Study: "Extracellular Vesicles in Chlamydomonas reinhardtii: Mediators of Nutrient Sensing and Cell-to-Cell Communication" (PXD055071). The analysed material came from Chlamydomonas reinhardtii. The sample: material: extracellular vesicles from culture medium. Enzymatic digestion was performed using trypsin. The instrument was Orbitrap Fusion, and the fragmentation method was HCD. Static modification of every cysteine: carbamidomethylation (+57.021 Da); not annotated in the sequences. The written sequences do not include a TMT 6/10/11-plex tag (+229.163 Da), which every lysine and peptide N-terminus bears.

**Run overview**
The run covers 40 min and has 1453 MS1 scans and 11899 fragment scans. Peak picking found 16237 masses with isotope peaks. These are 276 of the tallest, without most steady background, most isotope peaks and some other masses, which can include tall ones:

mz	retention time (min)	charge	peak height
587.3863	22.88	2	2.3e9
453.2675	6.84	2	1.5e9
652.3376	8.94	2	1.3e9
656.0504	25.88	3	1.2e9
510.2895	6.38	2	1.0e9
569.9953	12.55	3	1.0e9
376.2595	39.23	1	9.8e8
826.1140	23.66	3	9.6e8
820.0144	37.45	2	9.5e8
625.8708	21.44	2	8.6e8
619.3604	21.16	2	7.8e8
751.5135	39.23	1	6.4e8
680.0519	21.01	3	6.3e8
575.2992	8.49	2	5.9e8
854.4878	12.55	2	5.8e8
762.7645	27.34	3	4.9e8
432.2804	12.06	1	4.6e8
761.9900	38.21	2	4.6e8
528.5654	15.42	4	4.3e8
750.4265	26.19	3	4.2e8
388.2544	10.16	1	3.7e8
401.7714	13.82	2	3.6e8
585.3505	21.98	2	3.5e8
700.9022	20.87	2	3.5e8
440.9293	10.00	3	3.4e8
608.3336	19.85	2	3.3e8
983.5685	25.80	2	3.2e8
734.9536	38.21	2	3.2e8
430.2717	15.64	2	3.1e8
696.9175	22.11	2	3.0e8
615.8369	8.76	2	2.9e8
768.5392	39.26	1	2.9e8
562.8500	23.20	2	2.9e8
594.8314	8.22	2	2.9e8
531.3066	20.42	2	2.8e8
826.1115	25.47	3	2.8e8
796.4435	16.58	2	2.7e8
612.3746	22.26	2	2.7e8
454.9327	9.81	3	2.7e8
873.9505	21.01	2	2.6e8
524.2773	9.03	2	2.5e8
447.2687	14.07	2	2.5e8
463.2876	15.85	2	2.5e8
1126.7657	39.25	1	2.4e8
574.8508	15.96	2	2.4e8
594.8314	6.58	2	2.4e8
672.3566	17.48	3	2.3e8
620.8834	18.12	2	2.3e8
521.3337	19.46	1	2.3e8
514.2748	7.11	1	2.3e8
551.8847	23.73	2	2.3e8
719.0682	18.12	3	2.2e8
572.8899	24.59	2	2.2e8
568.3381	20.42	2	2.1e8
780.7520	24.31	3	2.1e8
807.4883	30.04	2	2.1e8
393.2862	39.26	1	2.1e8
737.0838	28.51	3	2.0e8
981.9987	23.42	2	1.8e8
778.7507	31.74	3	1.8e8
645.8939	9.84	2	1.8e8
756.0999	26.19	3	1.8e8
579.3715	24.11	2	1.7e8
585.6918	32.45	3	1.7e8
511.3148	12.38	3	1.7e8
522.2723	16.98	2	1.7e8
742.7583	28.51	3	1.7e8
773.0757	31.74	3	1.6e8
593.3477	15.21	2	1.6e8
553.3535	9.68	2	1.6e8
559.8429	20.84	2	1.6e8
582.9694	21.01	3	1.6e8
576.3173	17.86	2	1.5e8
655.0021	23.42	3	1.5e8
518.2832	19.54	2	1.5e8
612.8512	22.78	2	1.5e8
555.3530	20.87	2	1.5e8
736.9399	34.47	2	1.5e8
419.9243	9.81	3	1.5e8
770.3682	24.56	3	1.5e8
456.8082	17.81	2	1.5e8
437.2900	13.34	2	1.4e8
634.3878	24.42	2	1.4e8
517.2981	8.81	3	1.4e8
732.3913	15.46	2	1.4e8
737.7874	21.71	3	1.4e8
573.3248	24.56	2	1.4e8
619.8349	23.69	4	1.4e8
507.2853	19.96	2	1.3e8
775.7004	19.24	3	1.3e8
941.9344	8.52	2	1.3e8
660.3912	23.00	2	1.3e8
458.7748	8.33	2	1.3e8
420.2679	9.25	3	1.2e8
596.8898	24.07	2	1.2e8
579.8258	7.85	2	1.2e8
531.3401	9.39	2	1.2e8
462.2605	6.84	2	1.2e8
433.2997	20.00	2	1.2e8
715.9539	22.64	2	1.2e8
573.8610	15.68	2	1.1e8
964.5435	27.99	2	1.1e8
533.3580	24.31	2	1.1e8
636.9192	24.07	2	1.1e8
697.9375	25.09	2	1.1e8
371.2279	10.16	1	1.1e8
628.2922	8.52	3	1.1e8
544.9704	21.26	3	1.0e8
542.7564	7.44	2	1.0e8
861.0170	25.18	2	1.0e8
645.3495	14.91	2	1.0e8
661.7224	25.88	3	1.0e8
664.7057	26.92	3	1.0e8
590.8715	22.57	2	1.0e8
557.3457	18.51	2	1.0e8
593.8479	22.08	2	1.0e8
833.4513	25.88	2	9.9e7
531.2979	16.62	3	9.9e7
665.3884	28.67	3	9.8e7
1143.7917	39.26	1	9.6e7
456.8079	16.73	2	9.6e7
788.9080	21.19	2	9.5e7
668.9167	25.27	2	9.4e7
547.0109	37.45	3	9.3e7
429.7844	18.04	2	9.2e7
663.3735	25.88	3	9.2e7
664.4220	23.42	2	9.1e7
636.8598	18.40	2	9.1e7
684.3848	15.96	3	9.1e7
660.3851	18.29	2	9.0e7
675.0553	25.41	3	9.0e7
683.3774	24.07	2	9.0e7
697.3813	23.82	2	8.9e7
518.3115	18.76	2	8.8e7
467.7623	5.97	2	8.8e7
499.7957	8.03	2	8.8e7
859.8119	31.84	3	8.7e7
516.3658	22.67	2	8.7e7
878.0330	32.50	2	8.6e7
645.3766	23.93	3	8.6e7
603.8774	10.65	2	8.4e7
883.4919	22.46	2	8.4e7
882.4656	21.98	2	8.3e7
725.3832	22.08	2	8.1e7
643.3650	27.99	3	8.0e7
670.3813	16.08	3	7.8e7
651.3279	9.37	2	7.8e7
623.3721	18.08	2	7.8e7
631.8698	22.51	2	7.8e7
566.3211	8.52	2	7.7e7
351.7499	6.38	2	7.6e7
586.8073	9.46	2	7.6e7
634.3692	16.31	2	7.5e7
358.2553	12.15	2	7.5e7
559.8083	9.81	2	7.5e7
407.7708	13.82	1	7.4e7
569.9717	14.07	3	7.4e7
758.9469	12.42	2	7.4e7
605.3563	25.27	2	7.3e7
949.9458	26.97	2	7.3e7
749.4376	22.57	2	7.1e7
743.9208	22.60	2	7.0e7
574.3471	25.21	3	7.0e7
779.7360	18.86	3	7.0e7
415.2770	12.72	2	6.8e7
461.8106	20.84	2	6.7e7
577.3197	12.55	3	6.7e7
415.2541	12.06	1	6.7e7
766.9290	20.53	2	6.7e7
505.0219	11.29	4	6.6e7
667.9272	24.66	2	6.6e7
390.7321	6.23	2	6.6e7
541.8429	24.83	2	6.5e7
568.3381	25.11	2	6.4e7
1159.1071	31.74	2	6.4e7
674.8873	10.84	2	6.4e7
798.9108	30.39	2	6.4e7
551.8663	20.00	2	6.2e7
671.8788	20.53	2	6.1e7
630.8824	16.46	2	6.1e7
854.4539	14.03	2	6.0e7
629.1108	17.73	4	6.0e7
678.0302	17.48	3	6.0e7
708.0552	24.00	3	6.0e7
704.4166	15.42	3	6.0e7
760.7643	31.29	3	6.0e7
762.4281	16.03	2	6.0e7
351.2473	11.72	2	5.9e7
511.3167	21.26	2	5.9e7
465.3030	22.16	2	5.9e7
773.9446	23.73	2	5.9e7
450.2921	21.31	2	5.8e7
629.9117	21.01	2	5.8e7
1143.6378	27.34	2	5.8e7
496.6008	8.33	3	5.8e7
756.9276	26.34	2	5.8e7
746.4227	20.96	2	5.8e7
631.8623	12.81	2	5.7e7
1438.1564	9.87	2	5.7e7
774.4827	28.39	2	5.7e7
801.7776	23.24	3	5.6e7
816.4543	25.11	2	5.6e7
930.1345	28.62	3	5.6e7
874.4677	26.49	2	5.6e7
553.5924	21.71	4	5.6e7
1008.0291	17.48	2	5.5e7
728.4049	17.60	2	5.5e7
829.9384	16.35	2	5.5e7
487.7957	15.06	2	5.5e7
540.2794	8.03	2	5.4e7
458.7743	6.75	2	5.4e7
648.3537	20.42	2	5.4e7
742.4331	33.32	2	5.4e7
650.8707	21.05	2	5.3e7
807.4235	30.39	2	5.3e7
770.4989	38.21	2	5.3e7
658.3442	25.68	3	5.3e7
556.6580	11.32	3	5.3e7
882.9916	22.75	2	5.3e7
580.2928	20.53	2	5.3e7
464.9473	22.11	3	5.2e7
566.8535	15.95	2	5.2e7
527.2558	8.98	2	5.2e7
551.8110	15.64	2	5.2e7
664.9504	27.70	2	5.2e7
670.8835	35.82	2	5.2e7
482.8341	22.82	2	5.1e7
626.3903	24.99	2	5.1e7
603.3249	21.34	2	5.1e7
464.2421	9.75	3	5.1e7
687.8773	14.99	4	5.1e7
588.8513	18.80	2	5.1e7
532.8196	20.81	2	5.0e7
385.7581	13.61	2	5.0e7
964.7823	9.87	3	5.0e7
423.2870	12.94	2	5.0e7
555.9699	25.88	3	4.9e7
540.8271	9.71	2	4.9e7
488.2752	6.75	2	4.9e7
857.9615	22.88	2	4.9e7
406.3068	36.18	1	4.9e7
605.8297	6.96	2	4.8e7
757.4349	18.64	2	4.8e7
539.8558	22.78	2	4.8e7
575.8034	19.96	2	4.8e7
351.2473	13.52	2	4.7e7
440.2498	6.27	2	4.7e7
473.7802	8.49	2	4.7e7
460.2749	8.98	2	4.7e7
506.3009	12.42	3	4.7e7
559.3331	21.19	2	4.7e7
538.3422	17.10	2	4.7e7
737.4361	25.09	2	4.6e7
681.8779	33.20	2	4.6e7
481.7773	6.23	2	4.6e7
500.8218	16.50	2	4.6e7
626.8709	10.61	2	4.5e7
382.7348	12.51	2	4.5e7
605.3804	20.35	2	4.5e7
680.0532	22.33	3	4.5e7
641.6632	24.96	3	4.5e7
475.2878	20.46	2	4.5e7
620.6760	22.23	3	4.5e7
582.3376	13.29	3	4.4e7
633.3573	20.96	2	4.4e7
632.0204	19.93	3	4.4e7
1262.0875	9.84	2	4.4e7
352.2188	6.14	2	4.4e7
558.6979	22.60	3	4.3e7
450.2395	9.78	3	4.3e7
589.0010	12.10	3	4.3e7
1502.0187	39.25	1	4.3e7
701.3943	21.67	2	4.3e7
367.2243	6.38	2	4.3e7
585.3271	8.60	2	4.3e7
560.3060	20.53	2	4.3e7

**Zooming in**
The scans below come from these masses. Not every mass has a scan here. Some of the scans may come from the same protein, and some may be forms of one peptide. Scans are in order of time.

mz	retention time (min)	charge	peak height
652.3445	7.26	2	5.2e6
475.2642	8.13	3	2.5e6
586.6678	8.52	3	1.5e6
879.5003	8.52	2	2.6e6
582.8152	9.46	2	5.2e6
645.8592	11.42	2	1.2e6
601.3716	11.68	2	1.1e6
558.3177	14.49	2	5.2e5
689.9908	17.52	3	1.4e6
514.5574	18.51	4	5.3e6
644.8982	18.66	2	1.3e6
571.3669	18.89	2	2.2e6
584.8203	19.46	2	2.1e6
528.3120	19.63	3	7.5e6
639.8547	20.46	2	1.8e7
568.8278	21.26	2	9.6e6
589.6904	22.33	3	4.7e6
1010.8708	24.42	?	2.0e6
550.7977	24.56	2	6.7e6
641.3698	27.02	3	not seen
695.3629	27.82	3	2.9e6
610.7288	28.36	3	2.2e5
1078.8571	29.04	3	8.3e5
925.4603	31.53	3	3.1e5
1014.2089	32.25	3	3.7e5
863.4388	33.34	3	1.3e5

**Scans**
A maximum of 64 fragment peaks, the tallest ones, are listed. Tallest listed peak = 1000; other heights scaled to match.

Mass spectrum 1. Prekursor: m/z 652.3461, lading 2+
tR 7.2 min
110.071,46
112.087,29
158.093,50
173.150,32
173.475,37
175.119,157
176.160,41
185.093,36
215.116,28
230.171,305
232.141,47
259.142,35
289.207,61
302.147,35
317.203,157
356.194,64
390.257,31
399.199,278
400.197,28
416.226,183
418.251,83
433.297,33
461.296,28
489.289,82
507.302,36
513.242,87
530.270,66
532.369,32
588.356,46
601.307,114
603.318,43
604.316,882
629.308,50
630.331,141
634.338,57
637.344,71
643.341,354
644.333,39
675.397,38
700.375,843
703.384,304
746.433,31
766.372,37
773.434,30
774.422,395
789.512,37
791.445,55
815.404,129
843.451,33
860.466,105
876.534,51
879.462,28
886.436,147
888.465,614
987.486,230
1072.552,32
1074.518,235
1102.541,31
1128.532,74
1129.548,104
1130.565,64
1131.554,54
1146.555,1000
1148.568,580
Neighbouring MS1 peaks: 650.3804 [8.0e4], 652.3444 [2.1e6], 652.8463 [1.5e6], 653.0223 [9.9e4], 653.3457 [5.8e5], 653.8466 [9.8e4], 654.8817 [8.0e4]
Peak labels:
- R-NH3 immonium, 112.087
- y1-NH3, 158.093
- y1, 175.119
- internal-PS, 185.093
- y2-NH3, 215.116
- cleaved tag, 230.171
- y2, 232.141
- a1, 289.207
- y3-NH3, 302.147
- b1, 317.203
- a2, 390.257
- y4-NH3, 399.199
- y4, 416.226
- b2, 418.251
- a3, 461.296
- b3, 489.289
- y5-NH3, 513.242
- y5, 530.270
- y6, 601.307
- b4, 604.316
- parent-H2O^2, 643.341
- y7, 700.375
- b5, 703.384
- b6, 774.422
- y8, 815.404
- a7, 860.466
- y9, 886.436
- b7, 888.465
- y10, 987.486
- b9, 1072.552
Sequences that fit:
1. STADVANPSGR | 0.99

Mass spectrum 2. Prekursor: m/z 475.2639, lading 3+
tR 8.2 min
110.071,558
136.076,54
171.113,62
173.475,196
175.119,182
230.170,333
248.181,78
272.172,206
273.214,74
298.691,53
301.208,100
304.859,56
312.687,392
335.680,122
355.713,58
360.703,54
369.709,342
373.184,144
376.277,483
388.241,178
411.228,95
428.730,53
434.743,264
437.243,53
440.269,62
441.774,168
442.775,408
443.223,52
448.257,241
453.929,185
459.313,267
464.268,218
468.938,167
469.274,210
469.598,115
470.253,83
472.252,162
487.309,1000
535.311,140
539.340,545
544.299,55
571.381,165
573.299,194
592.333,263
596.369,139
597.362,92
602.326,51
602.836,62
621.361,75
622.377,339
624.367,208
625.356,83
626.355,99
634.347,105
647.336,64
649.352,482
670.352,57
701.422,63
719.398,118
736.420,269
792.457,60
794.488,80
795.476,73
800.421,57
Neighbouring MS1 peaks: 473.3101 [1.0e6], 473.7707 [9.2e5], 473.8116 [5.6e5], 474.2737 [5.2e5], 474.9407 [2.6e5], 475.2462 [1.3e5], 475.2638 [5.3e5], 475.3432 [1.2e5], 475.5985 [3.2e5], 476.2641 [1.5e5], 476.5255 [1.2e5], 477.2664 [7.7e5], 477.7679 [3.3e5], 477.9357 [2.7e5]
Peak labels:
- H immonium, 110.071
- Y immonium, 136.076
- cleaved tag, 230.170
- b4^2, 312.687
- b5-H2O^2, 360.703
- b5^2, 369.709
- y1, 376.277
- b2, 388.241
- b6^2, 443.223
- parent-CH4SO^3, 453.929
- a3, 459.313
- b3, 487.309
- y2, 539.340
- a4, 596.369
- y3-CH4SO, 622.377
- b4, 624.367
- y4-CH4SO, 736.420
- y4, 800.421
Sequences that fit:
1. TGVHNM(ox)YK | 0.99

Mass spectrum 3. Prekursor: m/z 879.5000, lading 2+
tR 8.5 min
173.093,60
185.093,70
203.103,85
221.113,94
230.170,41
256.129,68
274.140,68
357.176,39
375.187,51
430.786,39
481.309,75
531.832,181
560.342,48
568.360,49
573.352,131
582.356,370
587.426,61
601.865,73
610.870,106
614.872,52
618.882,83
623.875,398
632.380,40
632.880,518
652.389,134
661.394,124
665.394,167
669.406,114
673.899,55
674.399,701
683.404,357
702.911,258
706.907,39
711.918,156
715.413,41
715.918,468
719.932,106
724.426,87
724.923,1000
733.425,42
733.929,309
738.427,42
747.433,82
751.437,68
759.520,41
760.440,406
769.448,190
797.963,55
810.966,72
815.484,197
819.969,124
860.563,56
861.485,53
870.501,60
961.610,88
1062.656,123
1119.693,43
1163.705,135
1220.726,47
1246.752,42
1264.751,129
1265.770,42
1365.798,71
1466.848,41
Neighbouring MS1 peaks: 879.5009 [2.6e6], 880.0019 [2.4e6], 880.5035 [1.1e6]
Peak labels:
- internal-AT, 173.093
- y2-H2O, 203.103
- y2, 221.113
- cleaved tag, 230.170
- y3-H2O, 274.140
- y4-H2O, 375.187
- b6^2, 531.832
- b7-H2O^2, 573.352
- b7^2, 582.356
- b1, 587.426
- b8-H2O^2, 623.875
- b8^2, 632.880
- b9-H2O^2, 674.399
- b9^2, 683.404
- b10-H2O^2, 724.923
- b10^2, 733.929
- b3, 759.520
- b11-H2O^2, 760.440
- b11^2, 769.448
- b12-H2O^2, 810.966
- b12^2, 819.969
- b4, 860.563
- parent-H2O^2, 870.501
- b5, 961.610
- b6, 1062.656
- b7, 1163.705
- b8-H2O, 1246.752
- b8, 1264.751
- b9, 1365.798
- b10, 1466.848
Sequences that fit:
1. KATTTTTTTTATT | 0.99

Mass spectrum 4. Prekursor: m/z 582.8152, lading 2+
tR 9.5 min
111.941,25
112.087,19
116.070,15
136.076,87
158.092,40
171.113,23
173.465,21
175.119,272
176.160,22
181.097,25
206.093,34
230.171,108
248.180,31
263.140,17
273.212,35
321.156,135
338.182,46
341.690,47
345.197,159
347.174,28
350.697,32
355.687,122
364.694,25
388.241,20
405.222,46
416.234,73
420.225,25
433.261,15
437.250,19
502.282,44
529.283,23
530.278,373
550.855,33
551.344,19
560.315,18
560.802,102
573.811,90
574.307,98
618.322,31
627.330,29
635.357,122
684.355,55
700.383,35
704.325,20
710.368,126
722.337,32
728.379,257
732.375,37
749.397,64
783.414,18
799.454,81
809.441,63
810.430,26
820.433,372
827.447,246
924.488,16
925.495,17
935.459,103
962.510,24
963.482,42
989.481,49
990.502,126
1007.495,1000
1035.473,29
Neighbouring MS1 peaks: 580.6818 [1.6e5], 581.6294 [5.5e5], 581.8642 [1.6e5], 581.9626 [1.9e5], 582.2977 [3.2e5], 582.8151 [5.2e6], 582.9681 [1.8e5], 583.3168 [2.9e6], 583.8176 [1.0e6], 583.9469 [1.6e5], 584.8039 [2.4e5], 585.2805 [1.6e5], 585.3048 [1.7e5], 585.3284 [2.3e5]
Peak labels:
- R-NH3 immonium, 112.087
- Y immonium, 136.076
- y1-NH3, 158.092
- y1, 175.119
- cleaved tag, 230.171
- internal-VY, 263.140
- y2-NH3, 321.156
- y2, 338.182
- b1, 345.197
- a2, 388.241
- b2, 416.234
- y3-NH3, 420.225
- y3, 437.250
- a3, 502.282
- b3, 530.278
- parent-H2O^2, 573.811
- parent-NH3^2, 574.307
- y5-NH3, 618.322
- b4, 627.330
- y5, 635.357
- a5, 700.383
- b5-H2O, 710.368
- b5, 728.379
- y6-NH3, 732.375
- y6, 749.397
- a6, 799.454
- b6-H2O, 809.441
- y7, 820.433
- b6, 827.447
- a7, 962.510
- b7, 990.502
Sequences that fit:
1. DANPTVYR | 0.99

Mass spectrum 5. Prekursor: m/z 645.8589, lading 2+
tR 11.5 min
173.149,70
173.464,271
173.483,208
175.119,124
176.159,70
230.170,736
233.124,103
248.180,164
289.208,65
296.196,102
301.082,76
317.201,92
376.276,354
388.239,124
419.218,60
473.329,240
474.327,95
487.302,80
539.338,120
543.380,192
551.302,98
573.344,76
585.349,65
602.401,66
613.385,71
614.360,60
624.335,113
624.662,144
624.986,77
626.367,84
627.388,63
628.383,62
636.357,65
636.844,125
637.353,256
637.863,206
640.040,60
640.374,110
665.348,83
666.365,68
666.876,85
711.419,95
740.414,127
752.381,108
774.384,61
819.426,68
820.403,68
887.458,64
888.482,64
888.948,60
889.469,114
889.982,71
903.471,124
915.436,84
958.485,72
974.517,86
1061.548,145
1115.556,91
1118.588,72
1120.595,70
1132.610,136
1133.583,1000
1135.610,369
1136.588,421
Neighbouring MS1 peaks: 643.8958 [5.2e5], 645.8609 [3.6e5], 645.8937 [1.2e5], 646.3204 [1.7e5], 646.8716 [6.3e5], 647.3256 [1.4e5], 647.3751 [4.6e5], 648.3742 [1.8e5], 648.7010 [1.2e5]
Peak labels:
- cleaved tag, 230.170
- a1, 289.208
- b1, 317.201
- y1, 376.276
- b2, 388.239
- y2, 539.338
- b3, 551.302
- y3, 626.367
- parent-H2O^2, 636.844
- parent-NH3^2, 637.353
- b4, 665.348
- y4, 740.414
- b5, 752.381
- y5, 903.471
- b6, 915.436
- y6, 974.517
Sequences that fit:
1. SAYNSYK | 0.99

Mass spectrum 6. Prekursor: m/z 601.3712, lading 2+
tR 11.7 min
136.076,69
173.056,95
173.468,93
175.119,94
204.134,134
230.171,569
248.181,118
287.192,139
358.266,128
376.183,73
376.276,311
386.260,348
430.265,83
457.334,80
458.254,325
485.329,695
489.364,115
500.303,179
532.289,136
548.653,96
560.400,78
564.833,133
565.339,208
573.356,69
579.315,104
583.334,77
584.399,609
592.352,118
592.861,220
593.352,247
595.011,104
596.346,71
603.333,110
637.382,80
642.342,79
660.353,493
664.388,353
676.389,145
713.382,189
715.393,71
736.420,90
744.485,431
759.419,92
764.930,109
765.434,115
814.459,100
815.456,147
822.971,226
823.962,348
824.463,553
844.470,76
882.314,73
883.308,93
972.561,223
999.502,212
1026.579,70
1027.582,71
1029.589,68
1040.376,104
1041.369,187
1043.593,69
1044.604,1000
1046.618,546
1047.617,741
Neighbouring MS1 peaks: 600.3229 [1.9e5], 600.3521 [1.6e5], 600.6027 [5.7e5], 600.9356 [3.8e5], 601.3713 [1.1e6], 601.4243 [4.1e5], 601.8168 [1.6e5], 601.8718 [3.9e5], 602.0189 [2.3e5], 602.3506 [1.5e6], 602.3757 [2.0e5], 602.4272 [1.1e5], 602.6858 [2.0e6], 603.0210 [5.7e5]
Peak labels:
- cleaved tag, 230.171
- b1, 287.192
- y1-H2O, 358.266
- y1, 376.276
- a3, 430.265
- b3, 458.254
- y2, 489.364
- y3, 560.400
- parent-NH3^2, 592.861
- b5, 642.342
- b6, 713.382
- y5, 744.485
Sequences that fit:
1. GGNPSALK | 0.90

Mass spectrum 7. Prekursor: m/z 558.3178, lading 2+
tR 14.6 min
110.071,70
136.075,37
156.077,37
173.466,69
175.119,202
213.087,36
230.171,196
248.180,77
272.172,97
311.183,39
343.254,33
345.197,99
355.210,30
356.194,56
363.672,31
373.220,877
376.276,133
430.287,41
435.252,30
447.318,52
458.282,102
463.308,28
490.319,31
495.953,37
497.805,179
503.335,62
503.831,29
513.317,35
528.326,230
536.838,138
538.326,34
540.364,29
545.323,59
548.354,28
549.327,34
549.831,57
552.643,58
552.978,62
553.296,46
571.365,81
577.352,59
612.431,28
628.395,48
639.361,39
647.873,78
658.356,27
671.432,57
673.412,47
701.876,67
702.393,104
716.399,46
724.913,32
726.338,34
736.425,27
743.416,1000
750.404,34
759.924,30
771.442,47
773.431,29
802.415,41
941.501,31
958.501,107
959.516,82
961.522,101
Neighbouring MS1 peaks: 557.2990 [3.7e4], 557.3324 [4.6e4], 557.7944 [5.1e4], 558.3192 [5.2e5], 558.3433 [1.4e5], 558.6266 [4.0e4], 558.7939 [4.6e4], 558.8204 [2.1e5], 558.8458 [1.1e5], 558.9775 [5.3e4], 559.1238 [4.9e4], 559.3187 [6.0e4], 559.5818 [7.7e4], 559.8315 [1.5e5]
Peak labels:
- y1, 175.119
- internal-DP, 213.087
- cleaved tag, 230.171
- b1, 345.197
- y3-H2O, 355.210
- y3-NH3, 356.194
- y3, 373.220
- a2, 430.287
- b2, 458.282
- b3, 571.365
- b4, 628.395
- y6, 658.356
- b5, 743.416
- y7, 771.442
Sequences that fit:
1. DLIGDPTR | 0.75
2. something unlisted | 0.25

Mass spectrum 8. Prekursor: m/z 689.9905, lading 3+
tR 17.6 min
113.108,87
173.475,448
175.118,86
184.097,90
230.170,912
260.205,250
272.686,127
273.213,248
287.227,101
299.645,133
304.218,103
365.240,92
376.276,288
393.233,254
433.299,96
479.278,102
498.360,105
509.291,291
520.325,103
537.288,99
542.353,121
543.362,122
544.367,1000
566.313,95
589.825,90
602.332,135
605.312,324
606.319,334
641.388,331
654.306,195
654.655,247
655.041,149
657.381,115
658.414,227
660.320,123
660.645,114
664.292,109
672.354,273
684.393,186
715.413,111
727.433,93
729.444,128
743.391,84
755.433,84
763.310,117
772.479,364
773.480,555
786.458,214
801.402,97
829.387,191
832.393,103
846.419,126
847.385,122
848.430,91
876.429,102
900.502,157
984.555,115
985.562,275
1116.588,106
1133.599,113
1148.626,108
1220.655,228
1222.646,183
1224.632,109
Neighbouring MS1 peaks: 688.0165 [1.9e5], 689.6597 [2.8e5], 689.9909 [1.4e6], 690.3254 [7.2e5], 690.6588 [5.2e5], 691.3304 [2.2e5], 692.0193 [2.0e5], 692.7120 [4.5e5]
Peak labels: no ion series assigned
Sequences that fit: no peptide assigned

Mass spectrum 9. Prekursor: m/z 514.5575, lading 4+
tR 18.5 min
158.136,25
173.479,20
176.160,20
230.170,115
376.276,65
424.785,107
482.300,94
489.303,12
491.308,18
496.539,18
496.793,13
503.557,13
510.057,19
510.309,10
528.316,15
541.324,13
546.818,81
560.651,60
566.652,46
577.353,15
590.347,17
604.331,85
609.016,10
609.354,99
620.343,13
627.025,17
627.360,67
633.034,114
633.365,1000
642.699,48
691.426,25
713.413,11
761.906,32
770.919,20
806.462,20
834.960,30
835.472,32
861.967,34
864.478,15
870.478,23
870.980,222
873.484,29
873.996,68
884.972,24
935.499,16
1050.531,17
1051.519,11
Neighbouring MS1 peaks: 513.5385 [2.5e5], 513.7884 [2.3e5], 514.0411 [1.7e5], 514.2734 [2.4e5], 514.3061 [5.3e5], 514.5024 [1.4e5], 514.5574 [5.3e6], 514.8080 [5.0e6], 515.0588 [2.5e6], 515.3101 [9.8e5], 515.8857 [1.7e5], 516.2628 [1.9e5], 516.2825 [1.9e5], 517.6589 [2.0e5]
Peak labels:
- cleaved tag, 230.170
- y1, 376.276
- y3^2, 424.785
- y4^2, 482.300
- b4^2, 489.303
- y2, 491.308
- parent-H2O^4, 510.057
- parent-H2O^4 isotope, 510.309
- y7^3, 541.324
- b5^2, 546.818
- b8^3, 560.651
- y8^3, 590.347
- b6^2, 604.331
- b3, 620.343
Sequences that fit:
1. GFWKDDKDK | 0.99

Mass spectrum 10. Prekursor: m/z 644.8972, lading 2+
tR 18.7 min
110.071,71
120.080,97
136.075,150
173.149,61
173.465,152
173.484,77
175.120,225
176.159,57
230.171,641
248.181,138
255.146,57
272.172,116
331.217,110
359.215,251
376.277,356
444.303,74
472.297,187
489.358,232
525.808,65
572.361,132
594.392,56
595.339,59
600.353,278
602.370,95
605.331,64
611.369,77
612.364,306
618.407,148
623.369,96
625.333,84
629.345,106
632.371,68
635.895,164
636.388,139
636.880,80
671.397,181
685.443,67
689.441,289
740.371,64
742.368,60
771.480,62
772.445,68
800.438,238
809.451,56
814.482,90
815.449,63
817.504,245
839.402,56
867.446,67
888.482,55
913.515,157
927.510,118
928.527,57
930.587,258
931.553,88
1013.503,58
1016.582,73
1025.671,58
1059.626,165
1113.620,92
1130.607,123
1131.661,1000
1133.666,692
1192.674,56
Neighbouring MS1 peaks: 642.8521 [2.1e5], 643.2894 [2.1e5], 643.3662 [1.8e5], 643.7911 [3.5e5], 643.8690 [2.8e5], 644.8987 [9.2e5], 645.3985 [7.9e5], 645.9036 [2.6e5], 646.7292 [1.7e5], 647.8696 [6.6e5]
Peak labels:
- cleaved tag, 230.171
- a1, 331.217
- b1, 359.215
- y1, 376.277
- a2, 444.303
- b2, 472.297
- y2, 489.358
- a3, 572.361
- b3, 600.353
- y3, 618.407
- parent-H2O^2, 635.895
- parent-NH3^2, 636.388
- b4, 671.397
- y4, 689.441
- a5, 772.445
- b5, 800.438
- y5, 817.504
- b6, 913.515
- y6, 930.587
Sequences that fit:
1. ELQAELK | 0.99

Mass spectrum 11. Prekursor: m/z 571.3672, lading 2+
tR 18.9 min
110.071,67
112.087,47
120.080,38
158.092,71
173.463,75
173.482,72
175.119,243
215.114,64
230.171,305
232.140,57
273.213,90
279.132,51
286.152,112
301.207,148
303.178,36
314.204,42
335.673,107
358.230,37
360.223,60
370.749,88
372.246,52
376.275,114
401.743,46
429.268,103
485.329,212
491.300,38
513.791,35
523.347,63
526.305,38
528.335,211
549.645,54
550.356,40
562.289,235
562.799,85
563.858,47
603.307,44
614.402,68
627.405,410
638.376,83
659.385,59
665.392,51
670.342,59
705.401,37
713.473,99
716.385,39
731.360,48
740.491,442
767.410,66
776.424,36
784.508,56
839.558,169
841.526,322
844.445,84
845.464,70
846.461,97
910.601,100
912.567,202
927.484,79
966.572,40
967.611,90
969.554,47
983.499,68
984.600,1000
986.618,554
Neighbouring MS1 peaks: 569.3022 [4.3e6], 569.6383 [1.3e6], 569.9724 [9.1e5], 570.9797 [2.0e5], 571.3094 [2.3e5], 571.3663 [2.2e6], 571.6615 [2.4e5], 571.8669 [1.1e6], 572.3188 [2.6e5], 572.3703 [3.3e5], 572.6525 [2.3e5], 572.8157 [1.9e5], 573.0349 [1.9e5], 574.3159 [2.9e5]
Peak labels:
- R-NH3 immonium, 112.087
- y1-NH3, 158.092
- y1, 175.119
- y2-NH3, 215.114
- cleaved tag, 230.171
- y2, 232.140
- a1, 273.213
- y3-NH3, 286.152
- b1, 301.207
- y3, 303.178
- b2, 358.230
- b3, 429.268
- b4, 528.335
- y6, 614.402
- b5, 627.405
- y7, 713.473
- b6, 740.491
- y8, 784.508
- b7, 839.558
- y9, 841.526
- b8, 910.601
- b9, 967.611
Sequences that fit:
1. AGAVVLVAGR | 0.99

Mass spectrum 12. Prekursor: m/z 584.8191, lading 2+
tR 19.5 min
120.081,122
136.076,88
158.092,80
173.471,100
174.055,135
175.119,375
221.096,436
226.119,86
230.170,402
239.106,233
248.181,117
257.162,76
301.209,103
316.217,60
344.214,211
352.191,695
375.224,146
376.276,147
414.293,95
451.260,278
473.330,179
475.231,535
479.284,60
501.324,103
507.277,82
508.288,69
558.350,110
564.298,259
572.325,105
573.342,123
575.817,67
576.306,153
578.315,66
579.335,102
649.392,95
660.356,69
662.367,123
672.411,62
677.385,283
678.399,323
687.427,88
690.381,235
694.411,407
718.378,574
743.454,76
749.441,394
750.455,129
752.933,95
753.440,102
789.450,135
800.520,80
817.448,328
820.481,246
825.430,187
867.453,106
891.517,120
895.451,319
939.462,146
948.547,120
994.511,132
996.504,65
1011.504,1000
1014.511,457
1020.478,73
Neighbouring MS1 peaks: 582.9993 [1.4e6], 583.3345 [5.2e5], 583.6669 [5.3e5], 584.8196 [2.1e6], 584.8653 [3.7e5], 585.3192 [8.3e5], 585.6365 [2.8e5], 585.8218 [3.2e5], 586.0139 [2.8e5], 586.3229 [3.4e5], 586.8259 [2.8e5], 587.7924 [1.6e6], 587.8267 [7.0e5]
Peak labels:
- Y immonium, 136.076
- y1-NH3, 158.092
- y1, 175.119
- cleaved tag, 230.170
- y2-NH3, 257.162
- a1, 316.217
- b1, 344.214
- y3-NH3, 475.231
- a2, 479.284
- b2, 507.277
- b3, 564.298
- parent-H2O^2, 575.817
- parent-NH3^2, 576.306
- a4, 649.392
- b4-NH3, 660.356
- y5, 662.367
- b4, 677.385
- y6, 825.430
- a5, 867.453
- b5, 895.451
Sequences that fit:
1. NYGIW(diox)VR | 0.90

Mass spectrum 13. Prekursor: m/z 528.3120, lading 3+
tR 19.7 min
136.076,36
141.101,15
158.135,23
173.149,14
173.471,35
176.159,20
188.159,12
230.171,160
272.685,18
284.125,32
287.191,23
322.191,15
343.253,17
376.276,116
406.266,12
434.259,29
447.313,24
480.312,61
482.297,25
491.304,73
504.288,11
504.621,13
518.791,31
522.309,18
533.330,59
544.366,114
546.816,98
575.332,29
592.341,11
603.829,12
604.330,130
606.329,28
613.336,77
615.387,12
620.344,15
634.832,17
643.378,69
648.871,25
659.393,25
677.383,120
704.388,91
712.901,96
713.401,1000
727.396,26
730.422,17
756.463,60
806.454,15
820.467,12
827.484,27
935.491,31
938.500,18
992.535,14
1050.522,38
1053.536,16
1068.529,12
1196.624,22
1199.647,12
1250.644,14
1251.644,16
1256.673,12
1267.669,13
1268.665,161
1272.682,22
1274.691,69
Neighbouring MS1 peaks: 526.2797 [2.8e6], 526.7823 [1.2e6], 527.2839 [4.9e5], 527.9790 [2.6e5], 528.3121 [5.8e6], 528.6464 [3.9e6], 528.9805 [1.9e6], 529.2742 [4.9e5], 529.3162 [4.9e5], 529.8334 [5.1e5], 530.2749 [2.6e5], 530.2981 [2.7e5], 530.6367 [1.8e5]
Relative to scan 9, this peptide measures about 472.29 Da lighter. Shared peaks include scan 9's b3, b5^2, b6^2, y1 and y2.
Peak labels:
- cleaved tag, 230.171
- b1, 287.191
- y1, 376.276
- a2, 406.266
- b2, 434.259
- y4^2, 482.297
- y2, 491.304
- parent-H2O^3, 522.309
- b5^2, 546.816
- y5^2, 575.332
- a3, 592.341
- b6^2, 604.330
- y3, 606.329
- b3, 620.344
- y6^2, 648.871
Sequences that fit:
1. GFWKDDK | 0.99

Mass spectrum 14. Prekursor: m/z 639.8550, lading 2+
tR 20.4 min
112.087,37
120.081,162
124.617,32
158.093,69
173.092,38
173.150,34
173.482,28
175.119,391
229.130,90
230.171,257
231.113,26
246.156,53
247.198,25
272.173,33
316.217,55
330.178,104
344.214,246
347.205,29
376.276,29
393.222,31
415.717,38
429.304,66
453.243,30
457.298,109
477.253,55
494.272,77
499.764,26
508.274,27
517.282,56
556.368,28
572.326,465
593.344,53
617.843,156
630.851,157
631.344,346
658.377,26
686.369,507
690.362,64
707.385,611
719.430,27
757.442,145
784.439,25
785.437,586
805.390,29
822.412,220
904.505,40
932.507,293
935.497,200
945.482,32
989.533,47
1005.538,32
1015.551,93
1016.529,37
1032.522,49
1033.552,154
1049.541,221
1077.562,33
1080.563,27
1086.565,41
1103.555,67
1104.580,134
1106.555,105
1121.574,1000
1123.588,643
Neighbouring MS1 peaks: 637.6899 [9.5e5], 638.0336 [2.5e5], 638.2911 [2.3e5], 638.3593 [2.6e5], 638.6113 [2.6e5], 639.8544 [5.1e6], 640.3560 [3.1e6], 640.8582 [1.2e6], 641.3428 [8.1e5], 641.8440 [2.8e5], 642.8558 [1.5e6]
Peak labels:
- R-NH3 immonium, 112.087
- F immonium, 120.081
- y1-NH3, 158.093
- internal-TA, 173.092
- y1, 175.119
- y2-NH3, 229.130
- cleaved tag, 230.171
- y2, 246.156
- a1, 316.217
- y3-NH3, 330.178
- b1, 344.214
- y3, 347.205
- a2, 429.304
- b2, 457.298
- y4, 494.272
- b3, 572.326
- y5, 593.344
- parent-H2O^2, 630.851
- parent-NH3^2, 631.344
- a4, 658.377
- b4, 686.369
- y6-NH3, 690.362
- y6, 707.385
- a5, 757.442
- b5, 785.437
- y7-NH3, 805.390
- y7, 822.412
- a6, 904.505
- b6, 932.507
- y8, 935.497
- b7-H2O, 1015.551
- b7-NH3, 1016.529
- b7, 1033.552
Sequences that fit:
1. NIDNVFTAR | 0.99

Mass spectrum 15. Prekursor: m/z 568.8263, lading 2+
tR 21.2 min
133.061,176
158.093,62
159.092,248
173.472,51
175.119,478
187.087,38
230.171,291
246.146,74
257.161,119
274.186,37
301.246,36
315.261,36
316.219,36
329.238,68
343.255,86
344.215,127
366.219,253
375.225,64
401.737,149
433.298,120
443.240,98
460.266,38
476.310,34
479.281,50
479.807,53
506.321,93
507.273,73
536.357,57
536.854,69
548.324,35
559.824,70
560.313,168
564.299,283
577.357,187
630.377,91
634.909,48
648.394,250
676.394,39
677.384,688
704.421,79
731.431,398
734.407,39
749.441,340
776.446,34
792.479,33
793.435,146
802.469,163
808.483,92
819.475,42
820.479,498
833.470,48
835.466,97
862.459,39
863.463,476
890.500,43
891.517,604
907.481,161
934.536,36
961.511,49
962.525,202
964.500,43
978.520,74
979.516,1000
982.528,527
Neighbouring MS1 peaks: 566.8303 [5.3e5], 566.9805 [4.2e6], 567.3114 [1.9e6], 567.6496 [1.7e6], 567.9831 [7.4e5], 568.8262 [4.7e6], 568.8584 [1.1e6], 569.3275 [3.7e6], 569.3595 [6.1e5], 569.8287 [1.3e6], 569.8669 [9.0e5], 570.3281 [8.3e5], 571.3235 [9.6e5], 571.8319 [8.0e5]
Relative to scan 12, this peptide measures about 31.99 Da lighter. Shared peaks include that scan's b1, b2, b3, b4 and y1. Moved by the same mass: scan 12's b5 to 863.463, y5 to 630.377, y6 to 793.435.
Peak labels:
- y1-NH3, 158.093
- W immonium, 159.092
- y1, 175.119
- cleaved tag, 230.171
- y2-NH3, 257.161
- y2, 274.186
- a1, 316.219
- b1, 344.215
- y3-NH3, 443.240
- y3, 460.266
- a2, 479.281
- b2, 507.273
- parent-H2O^2, 559.824
- parent-NH3^2, 560.313
- b3, 564.299
- y5, 630.377
- b4, 677.384
- y6, 793.435
- a5, 835.466
- b5, 863.463
- a6, 934.536
- b6, 962.525
Sequences that fit:
1. NYGIWVR | 0.99

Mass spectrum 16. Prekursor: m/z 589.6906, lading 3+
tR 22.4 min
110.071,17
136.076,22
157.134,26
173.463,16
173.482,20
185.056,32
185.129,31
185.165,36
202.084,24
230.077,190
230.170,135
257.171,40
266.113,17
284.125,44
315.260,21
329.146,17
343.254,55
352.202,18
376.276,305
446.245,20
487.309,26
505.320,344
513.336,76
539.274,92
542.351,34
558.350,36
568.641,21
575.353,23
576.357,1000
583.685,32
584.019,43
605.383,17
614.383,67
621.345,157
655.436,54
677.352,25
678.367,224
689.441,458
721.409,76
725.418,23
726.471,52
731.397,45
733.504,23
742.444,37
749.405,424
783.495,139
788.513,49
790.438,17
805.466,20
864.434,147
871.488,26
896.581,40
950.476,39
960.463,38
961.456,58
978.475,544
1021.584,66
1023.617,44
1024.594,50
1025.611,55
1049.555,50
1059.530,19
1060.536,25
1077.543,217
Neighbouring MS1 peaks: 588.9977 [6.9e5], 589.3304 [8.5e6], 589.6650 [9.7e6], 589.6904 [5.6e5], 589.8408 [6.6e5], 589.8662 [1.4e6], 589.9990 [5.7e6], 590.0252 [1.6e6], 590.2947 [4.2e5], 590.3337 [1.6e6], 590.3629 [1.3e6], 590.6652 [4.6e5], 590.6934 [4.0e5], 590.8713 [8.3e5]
Peak labels:
- H immonium, 110.071
- cleaved tag, 230.170
- y2^2, 257.171
- y1, 376.276
- y2, 513.336
- b4, 542.351
- parent-H2O^3, 583.685
- parent-NH3^3, 584.019
- y3, 614.383
- b5, 655.436
- y4-NH3, 725.418
- b6, 726.471
- y4, 742.444
- b7, 783.495
- y5, 871.488
- b8, 896.581
- b9, 1025.611
Sequences that fit:
1. GVVGLAGLEQTHK | 0.99

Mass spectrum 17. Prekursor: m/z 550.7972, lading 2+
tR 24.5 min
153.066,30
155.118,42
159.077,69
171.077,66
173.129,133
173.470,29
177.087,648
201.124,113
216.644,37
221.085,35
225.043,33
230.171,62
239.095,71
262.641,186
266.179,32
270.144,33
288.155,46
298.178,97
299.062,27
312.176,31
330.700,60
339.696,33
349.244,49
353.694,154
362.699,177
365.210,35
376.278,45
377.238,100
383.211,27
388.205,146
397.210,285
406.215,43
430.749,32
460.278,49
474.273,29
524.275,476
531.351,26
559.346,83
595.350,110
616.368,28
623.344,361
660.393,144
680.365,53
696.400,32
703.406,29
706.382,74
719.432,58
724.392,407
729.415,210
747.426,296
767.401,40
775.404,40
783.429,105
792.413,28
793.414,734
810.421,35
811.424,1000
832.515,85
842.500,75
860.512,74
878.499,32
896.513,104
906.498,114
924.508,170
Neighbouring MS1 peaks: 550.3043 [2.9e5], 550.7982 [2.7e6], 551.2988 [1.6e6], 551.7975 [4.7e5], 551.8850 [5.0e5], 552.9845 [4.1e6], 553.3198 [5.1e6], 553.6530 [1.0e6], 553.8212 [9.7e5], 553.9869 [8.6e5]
Peak labels:
- y2-H2O, 159.077
- internal-VT-CO, 173.129
- y2, 177.087
- internal-VT, 201.124
- cleaved tag, 230.171
- internal-VTS-H2O, 270.144
- internal-VTS, 288.155
- a1, 349.244
- b1, 377.238
- b2-CH4SO, 460.278
- b2, 524.275
- b3-CH4SO, 559.346
- a3, 595.350
- b3, 623.344
- b4-CH4SO, 660.393
- a4, 696.400
- b4-H2O, 706.382
- b4, 724.392
- b5-CH4SO, 747.426
- a5, 783.429
- b5-H2O, 793.414
- b5, 811.424
- b6-CH4SO, 860.512
- a6, 896.513
- b6-H2O, 906.498
- b6, 924.508
Sequences that fit:
1. FM(ox)VTSISA | 0.99

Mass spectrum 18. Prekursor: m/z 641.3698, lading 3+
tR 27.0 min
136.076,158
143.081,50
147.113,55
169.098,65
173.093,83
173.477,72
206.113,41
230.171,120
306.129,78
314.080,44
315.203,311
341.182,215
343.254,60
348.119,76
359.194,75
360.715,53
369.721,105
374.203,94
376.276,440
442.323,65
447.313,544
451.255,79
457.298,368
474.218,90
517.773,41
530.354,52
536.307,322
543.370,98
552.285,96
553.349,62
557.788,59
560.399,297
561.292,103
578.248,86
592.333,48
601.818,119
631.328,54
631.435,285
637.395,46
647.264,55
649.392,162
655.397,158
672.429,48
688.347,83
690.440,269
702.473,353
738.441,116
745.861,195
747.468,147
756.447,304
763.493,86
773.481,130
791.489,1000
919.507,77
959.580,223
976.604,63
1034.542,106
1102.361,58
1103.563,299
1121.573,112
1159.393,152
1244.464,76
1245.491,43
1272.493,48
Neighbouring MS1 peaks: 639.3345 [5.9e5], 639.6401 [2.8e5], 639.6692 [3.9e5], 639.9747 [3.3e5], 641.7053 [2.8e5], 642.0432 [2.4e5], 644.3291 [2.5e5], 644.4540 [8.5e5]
Peak labels:
- Y immonium, 136.076
- cleaved tag, 230.171
- y1, 376.276
- y2, 447.313
- b3, 457.298
- y3-NH3, 543.370
- y3, 560.399
- internal-PTTYD, 578.248
- y4, 631.435
- b5, 655.397
- y5, 702.473
- b6-H2O, 738.441
- b6, 756.447
- b7, 919.507
- b8, 1034.542
- b9-H2O, 1103.563
- b9, 1121.573
Sequences that fit:
1. AGVPTTYDSVAALAK | 0.99

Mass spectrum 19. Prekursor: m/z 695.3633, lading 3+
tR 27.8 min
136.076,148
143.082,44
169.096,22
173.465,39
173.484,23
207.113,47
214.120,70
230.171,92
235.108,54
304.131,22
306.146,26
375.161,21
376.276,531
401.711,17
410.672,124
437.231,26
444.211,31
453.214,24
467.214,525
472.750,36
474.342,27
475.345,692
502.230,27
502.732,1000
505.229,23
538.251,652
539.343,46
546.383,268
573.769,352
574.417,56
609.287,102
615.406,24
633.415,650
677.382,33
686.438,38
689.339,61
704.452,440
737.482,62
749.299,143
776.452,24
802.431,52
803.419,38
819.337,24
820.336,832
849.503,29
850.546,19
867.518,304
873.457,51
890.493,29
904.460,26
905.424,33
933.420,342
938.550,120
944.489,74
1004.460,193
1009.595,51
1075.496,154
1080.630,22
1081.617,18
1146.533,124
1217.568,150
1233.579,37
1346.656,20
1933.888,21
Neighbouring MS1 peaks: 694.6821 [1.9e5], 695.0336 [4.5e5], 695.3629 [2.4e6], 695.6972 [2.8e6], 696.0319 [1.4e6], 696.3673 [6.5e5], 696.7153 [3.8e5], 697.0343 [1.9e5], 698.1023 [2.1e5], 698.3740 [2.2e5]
Peak labels:
- Y immonium, 136.076
- internal-AA, 143.082
- internal-AY-CO, 207.113
- internal-AAA, 214.120
- cleaved tag, 230.171
- internal-AY, 235.108
- internal-AAY, 306.146
- y1, 376.276
- y2, 475.345
- b2, 505.229
- y3, 546.383
- y4-H2O, 615.406
- y4, 633.415
- y5-H2O, 686.438
- y5, 704.452
- b4, 749.299
- b5, 820.336
- y6-H2O, 849.503
- y6, 867.518
- a6, 905.424
- b6, 933.420
- y7, 938.550
- b7, 1004.460
- y8, 1009.595
- b8, 1075.496
- y9, 1080.630
- b9, 1146.533
- b10, 1217.568
Sequences that fit:
1. CDEDAIAAAAYASAVK | 0.99
Probable co-eluting peptide: EGDTGLAACELYVVK, 3+, precursor 695.04. Ions: y3 574.417, y4 737.482, b7 873.457, b8 944.489, b11 1346.656

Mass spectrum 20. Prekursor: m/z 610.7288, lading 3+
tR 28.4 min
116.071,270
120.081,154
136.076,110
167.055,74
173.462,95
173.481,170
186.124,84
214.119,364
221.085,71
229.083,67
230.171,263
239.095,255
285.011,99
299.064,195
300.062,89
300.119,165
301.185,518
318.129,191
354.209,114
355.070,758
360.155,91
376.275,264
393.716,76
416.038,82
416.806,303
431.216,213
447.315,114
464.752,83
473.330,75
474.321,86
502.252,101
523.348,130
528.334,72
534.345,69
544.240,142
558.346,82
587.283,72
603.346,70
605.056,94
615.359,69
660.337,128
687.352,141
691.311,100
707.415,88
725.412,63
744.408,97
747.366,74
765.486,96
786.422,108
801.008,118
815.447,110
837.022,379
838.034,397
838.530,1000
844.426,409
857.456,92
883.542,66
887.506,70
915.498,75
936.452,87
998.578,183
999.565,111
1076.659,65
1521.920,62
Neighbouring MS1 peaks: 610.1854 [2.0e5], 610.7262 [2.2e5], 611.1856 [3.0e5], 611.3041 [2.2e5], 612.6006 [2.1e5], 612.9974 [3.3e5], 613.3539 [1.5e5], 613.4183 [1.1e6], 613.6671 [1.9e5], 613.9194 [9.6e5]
Peak labels:
- cleaved tag, 230.171
- y1, 376.275
- y3^2, 416.806
- y4^2, 474.321
- b3, 528.334
- parent-NH3^3, 605.056
- y9^2, 765.486
- b6, 883.542
- b7, 998.578
- y5, 1076.659
Sequences that fit:
1. AVQLLEDVKK | 0.90

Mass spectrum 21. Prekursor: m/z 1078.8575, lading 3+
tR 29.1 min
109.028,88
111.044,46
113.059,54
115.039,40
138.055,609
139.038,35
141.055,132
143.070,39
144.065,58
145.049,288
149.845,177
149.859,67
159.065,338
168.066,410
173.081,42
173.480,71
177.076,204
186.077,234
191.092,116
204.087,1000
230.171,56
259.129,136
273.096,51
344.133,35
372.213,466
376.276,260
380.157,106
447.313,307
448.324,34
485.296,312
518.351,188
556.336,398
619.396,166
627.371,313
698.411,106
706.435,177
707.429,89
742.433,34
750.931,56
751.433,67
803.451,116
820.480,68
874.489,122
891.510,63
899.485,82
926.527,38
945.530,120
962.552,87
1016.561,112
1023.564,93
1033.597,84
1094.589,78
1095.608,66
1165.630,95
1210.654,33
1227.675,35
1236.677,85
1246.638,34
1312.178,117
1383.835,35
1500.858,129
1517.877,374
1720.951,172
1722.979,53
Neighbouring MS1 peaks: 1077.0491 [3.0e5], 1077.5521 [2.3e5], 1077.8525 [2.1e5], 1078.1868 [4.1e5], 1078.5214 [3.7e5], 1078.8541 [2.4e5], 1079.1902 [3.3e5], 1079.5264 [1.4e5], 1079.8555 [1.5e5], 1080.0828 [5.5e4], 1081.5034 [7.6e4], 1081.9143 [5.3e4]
Peak labels: no ion series assigned
Sequences that fit: unassigned

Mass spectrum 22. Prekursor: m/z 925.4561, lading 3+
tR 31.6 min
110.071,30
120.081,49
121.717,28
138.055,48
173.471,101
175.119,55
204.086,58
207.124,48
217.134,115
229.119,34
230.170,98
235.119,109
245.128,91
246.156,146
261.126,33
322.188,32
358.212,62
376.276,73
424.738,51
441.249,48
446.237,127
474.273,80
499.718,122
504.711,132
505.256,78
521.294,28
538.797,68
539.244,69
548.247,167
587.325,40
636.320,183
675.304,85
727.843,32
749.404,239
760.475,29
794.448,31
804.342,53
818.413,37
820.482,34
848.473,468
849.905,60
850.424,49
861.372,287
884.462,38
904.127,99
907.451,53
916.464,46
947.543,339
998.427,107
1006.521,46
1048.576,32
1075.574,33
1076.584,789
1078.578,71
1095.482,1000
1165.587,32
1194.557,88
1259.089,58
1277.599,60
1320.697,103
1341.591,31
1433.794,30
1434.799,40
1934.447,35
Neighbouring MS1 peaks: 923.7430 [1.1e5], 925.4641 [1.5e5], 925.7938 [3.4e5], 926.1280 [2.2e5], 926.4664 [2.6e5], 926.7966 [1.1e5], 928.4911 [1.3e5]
Peak labels:
- H immonium, 110.071
- F immonium, 120.081
- y1, 175.119
- internal-PH-CO, 207.124
- internal-PF-CO, 217.134
- internal-DL, 229.119
- cleaved tag, 230.170
- internal-PH, 235.119
- internal-PF, 245.128
- y2, 246.156
- internal-LM(ox), 261.126
- internal-PFL, 358.212
- y4, 446.237
- y10^2, 499.718
- b2, 521.294
- y11-H2O^2, 539.244
- y11^2, 548.247
- b3, 636.320
- y7, 675.304
- y14^2, 727.843
- b4, 749.404
- y8, 804.342
- a5, 820.482
- b5, 848.473
- y16^2, 849.905
- y9, 861.372
- parent-CH4SO^3, 904.127
- b6, 947.543
- y10, 998.427
- b7, 1076.584
- y11, 1095.482
- y12, 1194.557
- b9, 1320.697
- y13, 1341.591
- b10, 1433.794
- b10 isotope, 1434.799
Sequences that fit:
1. YQDLVVEPFLM(ox)VPHGEGGDAEAR | 0.90

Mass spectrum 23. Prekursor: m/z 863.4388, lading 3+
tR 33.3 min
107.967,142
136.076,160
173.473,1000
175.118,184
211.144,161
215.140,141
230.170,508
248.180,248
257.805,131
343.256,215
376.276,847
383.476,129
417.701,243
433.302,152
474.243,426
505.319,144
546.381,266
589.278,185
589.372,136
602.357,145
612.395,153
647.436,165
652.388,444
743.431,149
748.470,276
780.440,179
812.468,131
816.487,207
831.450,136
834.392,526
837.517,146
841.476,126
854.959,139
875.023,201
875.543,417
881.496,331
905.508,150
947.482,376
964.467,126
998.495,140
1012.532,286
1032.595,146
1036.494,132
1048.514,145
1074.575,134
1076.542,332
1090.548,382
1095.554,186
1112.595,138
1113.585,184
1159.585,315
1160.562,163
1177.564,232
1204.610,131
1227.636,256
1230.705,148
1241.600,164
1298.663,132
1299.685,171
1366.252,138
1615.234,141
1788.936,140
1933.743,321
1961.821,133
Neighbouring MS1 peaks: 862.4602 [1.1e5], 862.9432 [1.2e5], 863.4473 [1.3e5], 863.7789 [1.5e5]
Peak labels:
- cleaved tag, 230.170
- y1, 376.276
- y2, 505.319
- y3, 652.388
- y4, 780.440
- b6, 834.392
- y5, 881.496
- b7, 947.482
- y6, 1012.532
- b8, 1076.542
- y7-H2O, 1095.554
- y7, 1113.585
- b9-NH3, 1160.562
- b9, 1177.564
- y8, 1227.636
- y9, 1298.663
Sequences that fit:
1. AM(ox)ASNNLETIANTMTQFEK | 0.99

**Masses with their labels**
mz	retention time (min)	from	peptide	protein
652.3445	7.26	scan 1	STADVANPSGR	SAP domain-containing protein (A0A0M5MUP5)
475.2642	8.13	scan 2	TGVHNM(ox)YK	60S ribosomal protein L18a (A8HN50)
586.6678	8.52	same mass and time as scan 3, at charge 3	KATTTTTTTTATT	Uncharacterized protein (A0A2K3DL49)
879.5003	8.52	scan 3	KATTTTTTTTATT	Uncharacterized protein (A0A2K3DL49)
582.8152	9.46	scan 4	DANPTVYR	60S ribosomal protein L18a (A8HN50)
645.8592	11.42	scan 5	SAYNSYK	Uncharacterized protein (A0A2K3DL49)
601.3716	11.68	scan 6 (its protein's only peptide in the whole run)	GGNPSALK	iar1 (rests on one peptide)
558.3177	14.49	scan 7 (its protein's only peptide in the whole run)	DLIGDPTR (uncertain)	Protein kinase domain-containing protein (A0A2K3CZV8), if the peptide is right (rests on one peptide)
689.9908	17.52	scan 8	unlabelled	-
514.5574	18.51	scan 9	GFWKDDKDK	Uncharacterized protein (A0A2K3DL49)
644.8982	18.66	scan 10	ELQAELK	SAP domain-containing protein (A0A0M5MUP5)
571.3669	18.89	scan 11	AGAVVLVAGR	SAP domain-containing protein (A0A0M5MUP5)
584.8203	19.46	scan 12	NYGIW(diox)VR	60S ribosomal protein L18a (A8HN50)
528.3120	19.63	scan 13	GFWKDDK	Uncharacterized protein (A0A2K3DL49)
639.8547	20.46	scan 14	NIDNVFTAR	Apple domain-containing protein (A0A2K3CSI6)
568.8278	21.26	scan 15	NYGIWVR	60S ribosomal protein L18a (A8HN50)
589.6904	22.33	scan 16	GVVGLAGLEQTHK	Uncharacterized protein (A0A2K3DL49)
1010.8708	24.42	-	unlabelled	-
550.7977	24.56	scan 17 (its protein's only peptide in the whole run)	FM(ox)VTSISA	Uncharacterized protein (A8IP00) (rests on one peptide)
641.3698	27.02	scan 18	AGVPTTYDSVAALAK	SAP domain-containing protein (A0A0M5MUP5)
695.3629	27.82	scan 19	CDEDAIAAAAYASAVK	Apple domain-containing protein (A0A2K3CSI6)
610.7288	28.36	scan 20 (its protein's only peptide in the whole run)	AVQLLEDVKK	Cation-transporting P-type ATPase N-terminal domain-containing protein (A0A2K3DMX7) (rests on one peptide)
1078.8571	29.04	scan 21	unlabelled	-
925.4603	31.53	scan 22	YQDLVVEPFLM(ox)VPHGEGGDAEAR	SAP domain-containing protein (A0A0M5MUP5)
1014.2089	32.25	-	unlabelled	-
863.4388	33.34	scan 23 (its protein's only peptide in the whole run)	AM(ox)ASNNLETIANTMTQFEK	Uncharacterized protein (A8IRR6) (rests on one peptide)

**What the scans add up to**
- Scans 1, 10, 11, 18 and 22: 5 peptides of SAP domain-containing protein (CHLRE_15g635650v5, A0A0M5MUP5). These scans cover residues 74-80, 805-819, 2046-2068, 2103-2113 and 2211-2220 of its 2794 residues.
- Scans 2, 4, 12 and 15: 3 peptides of 60S ribosomal protein L18a (CHLRE_01g047750v5, A8HN50). These scans cover residues 24-31, 79-85 and 90-97 of its 182 residues.
- Scans 3, 5, 9, 13 and 16: 5 peptides of Uncharacterized protein (CHLRE_07g349200v5, A0A2K3DL49). These scans cover residues 22-34, 92-98, 124-132 and 138-150 of its 152 residues.
- Scans 14 and 19: 2 peptides of Apple domain-containing protein (CHLRE_16g692200v5, A0A2K3CSI6). These scans cover residues 207-222 and 399-407 of its 878 residues.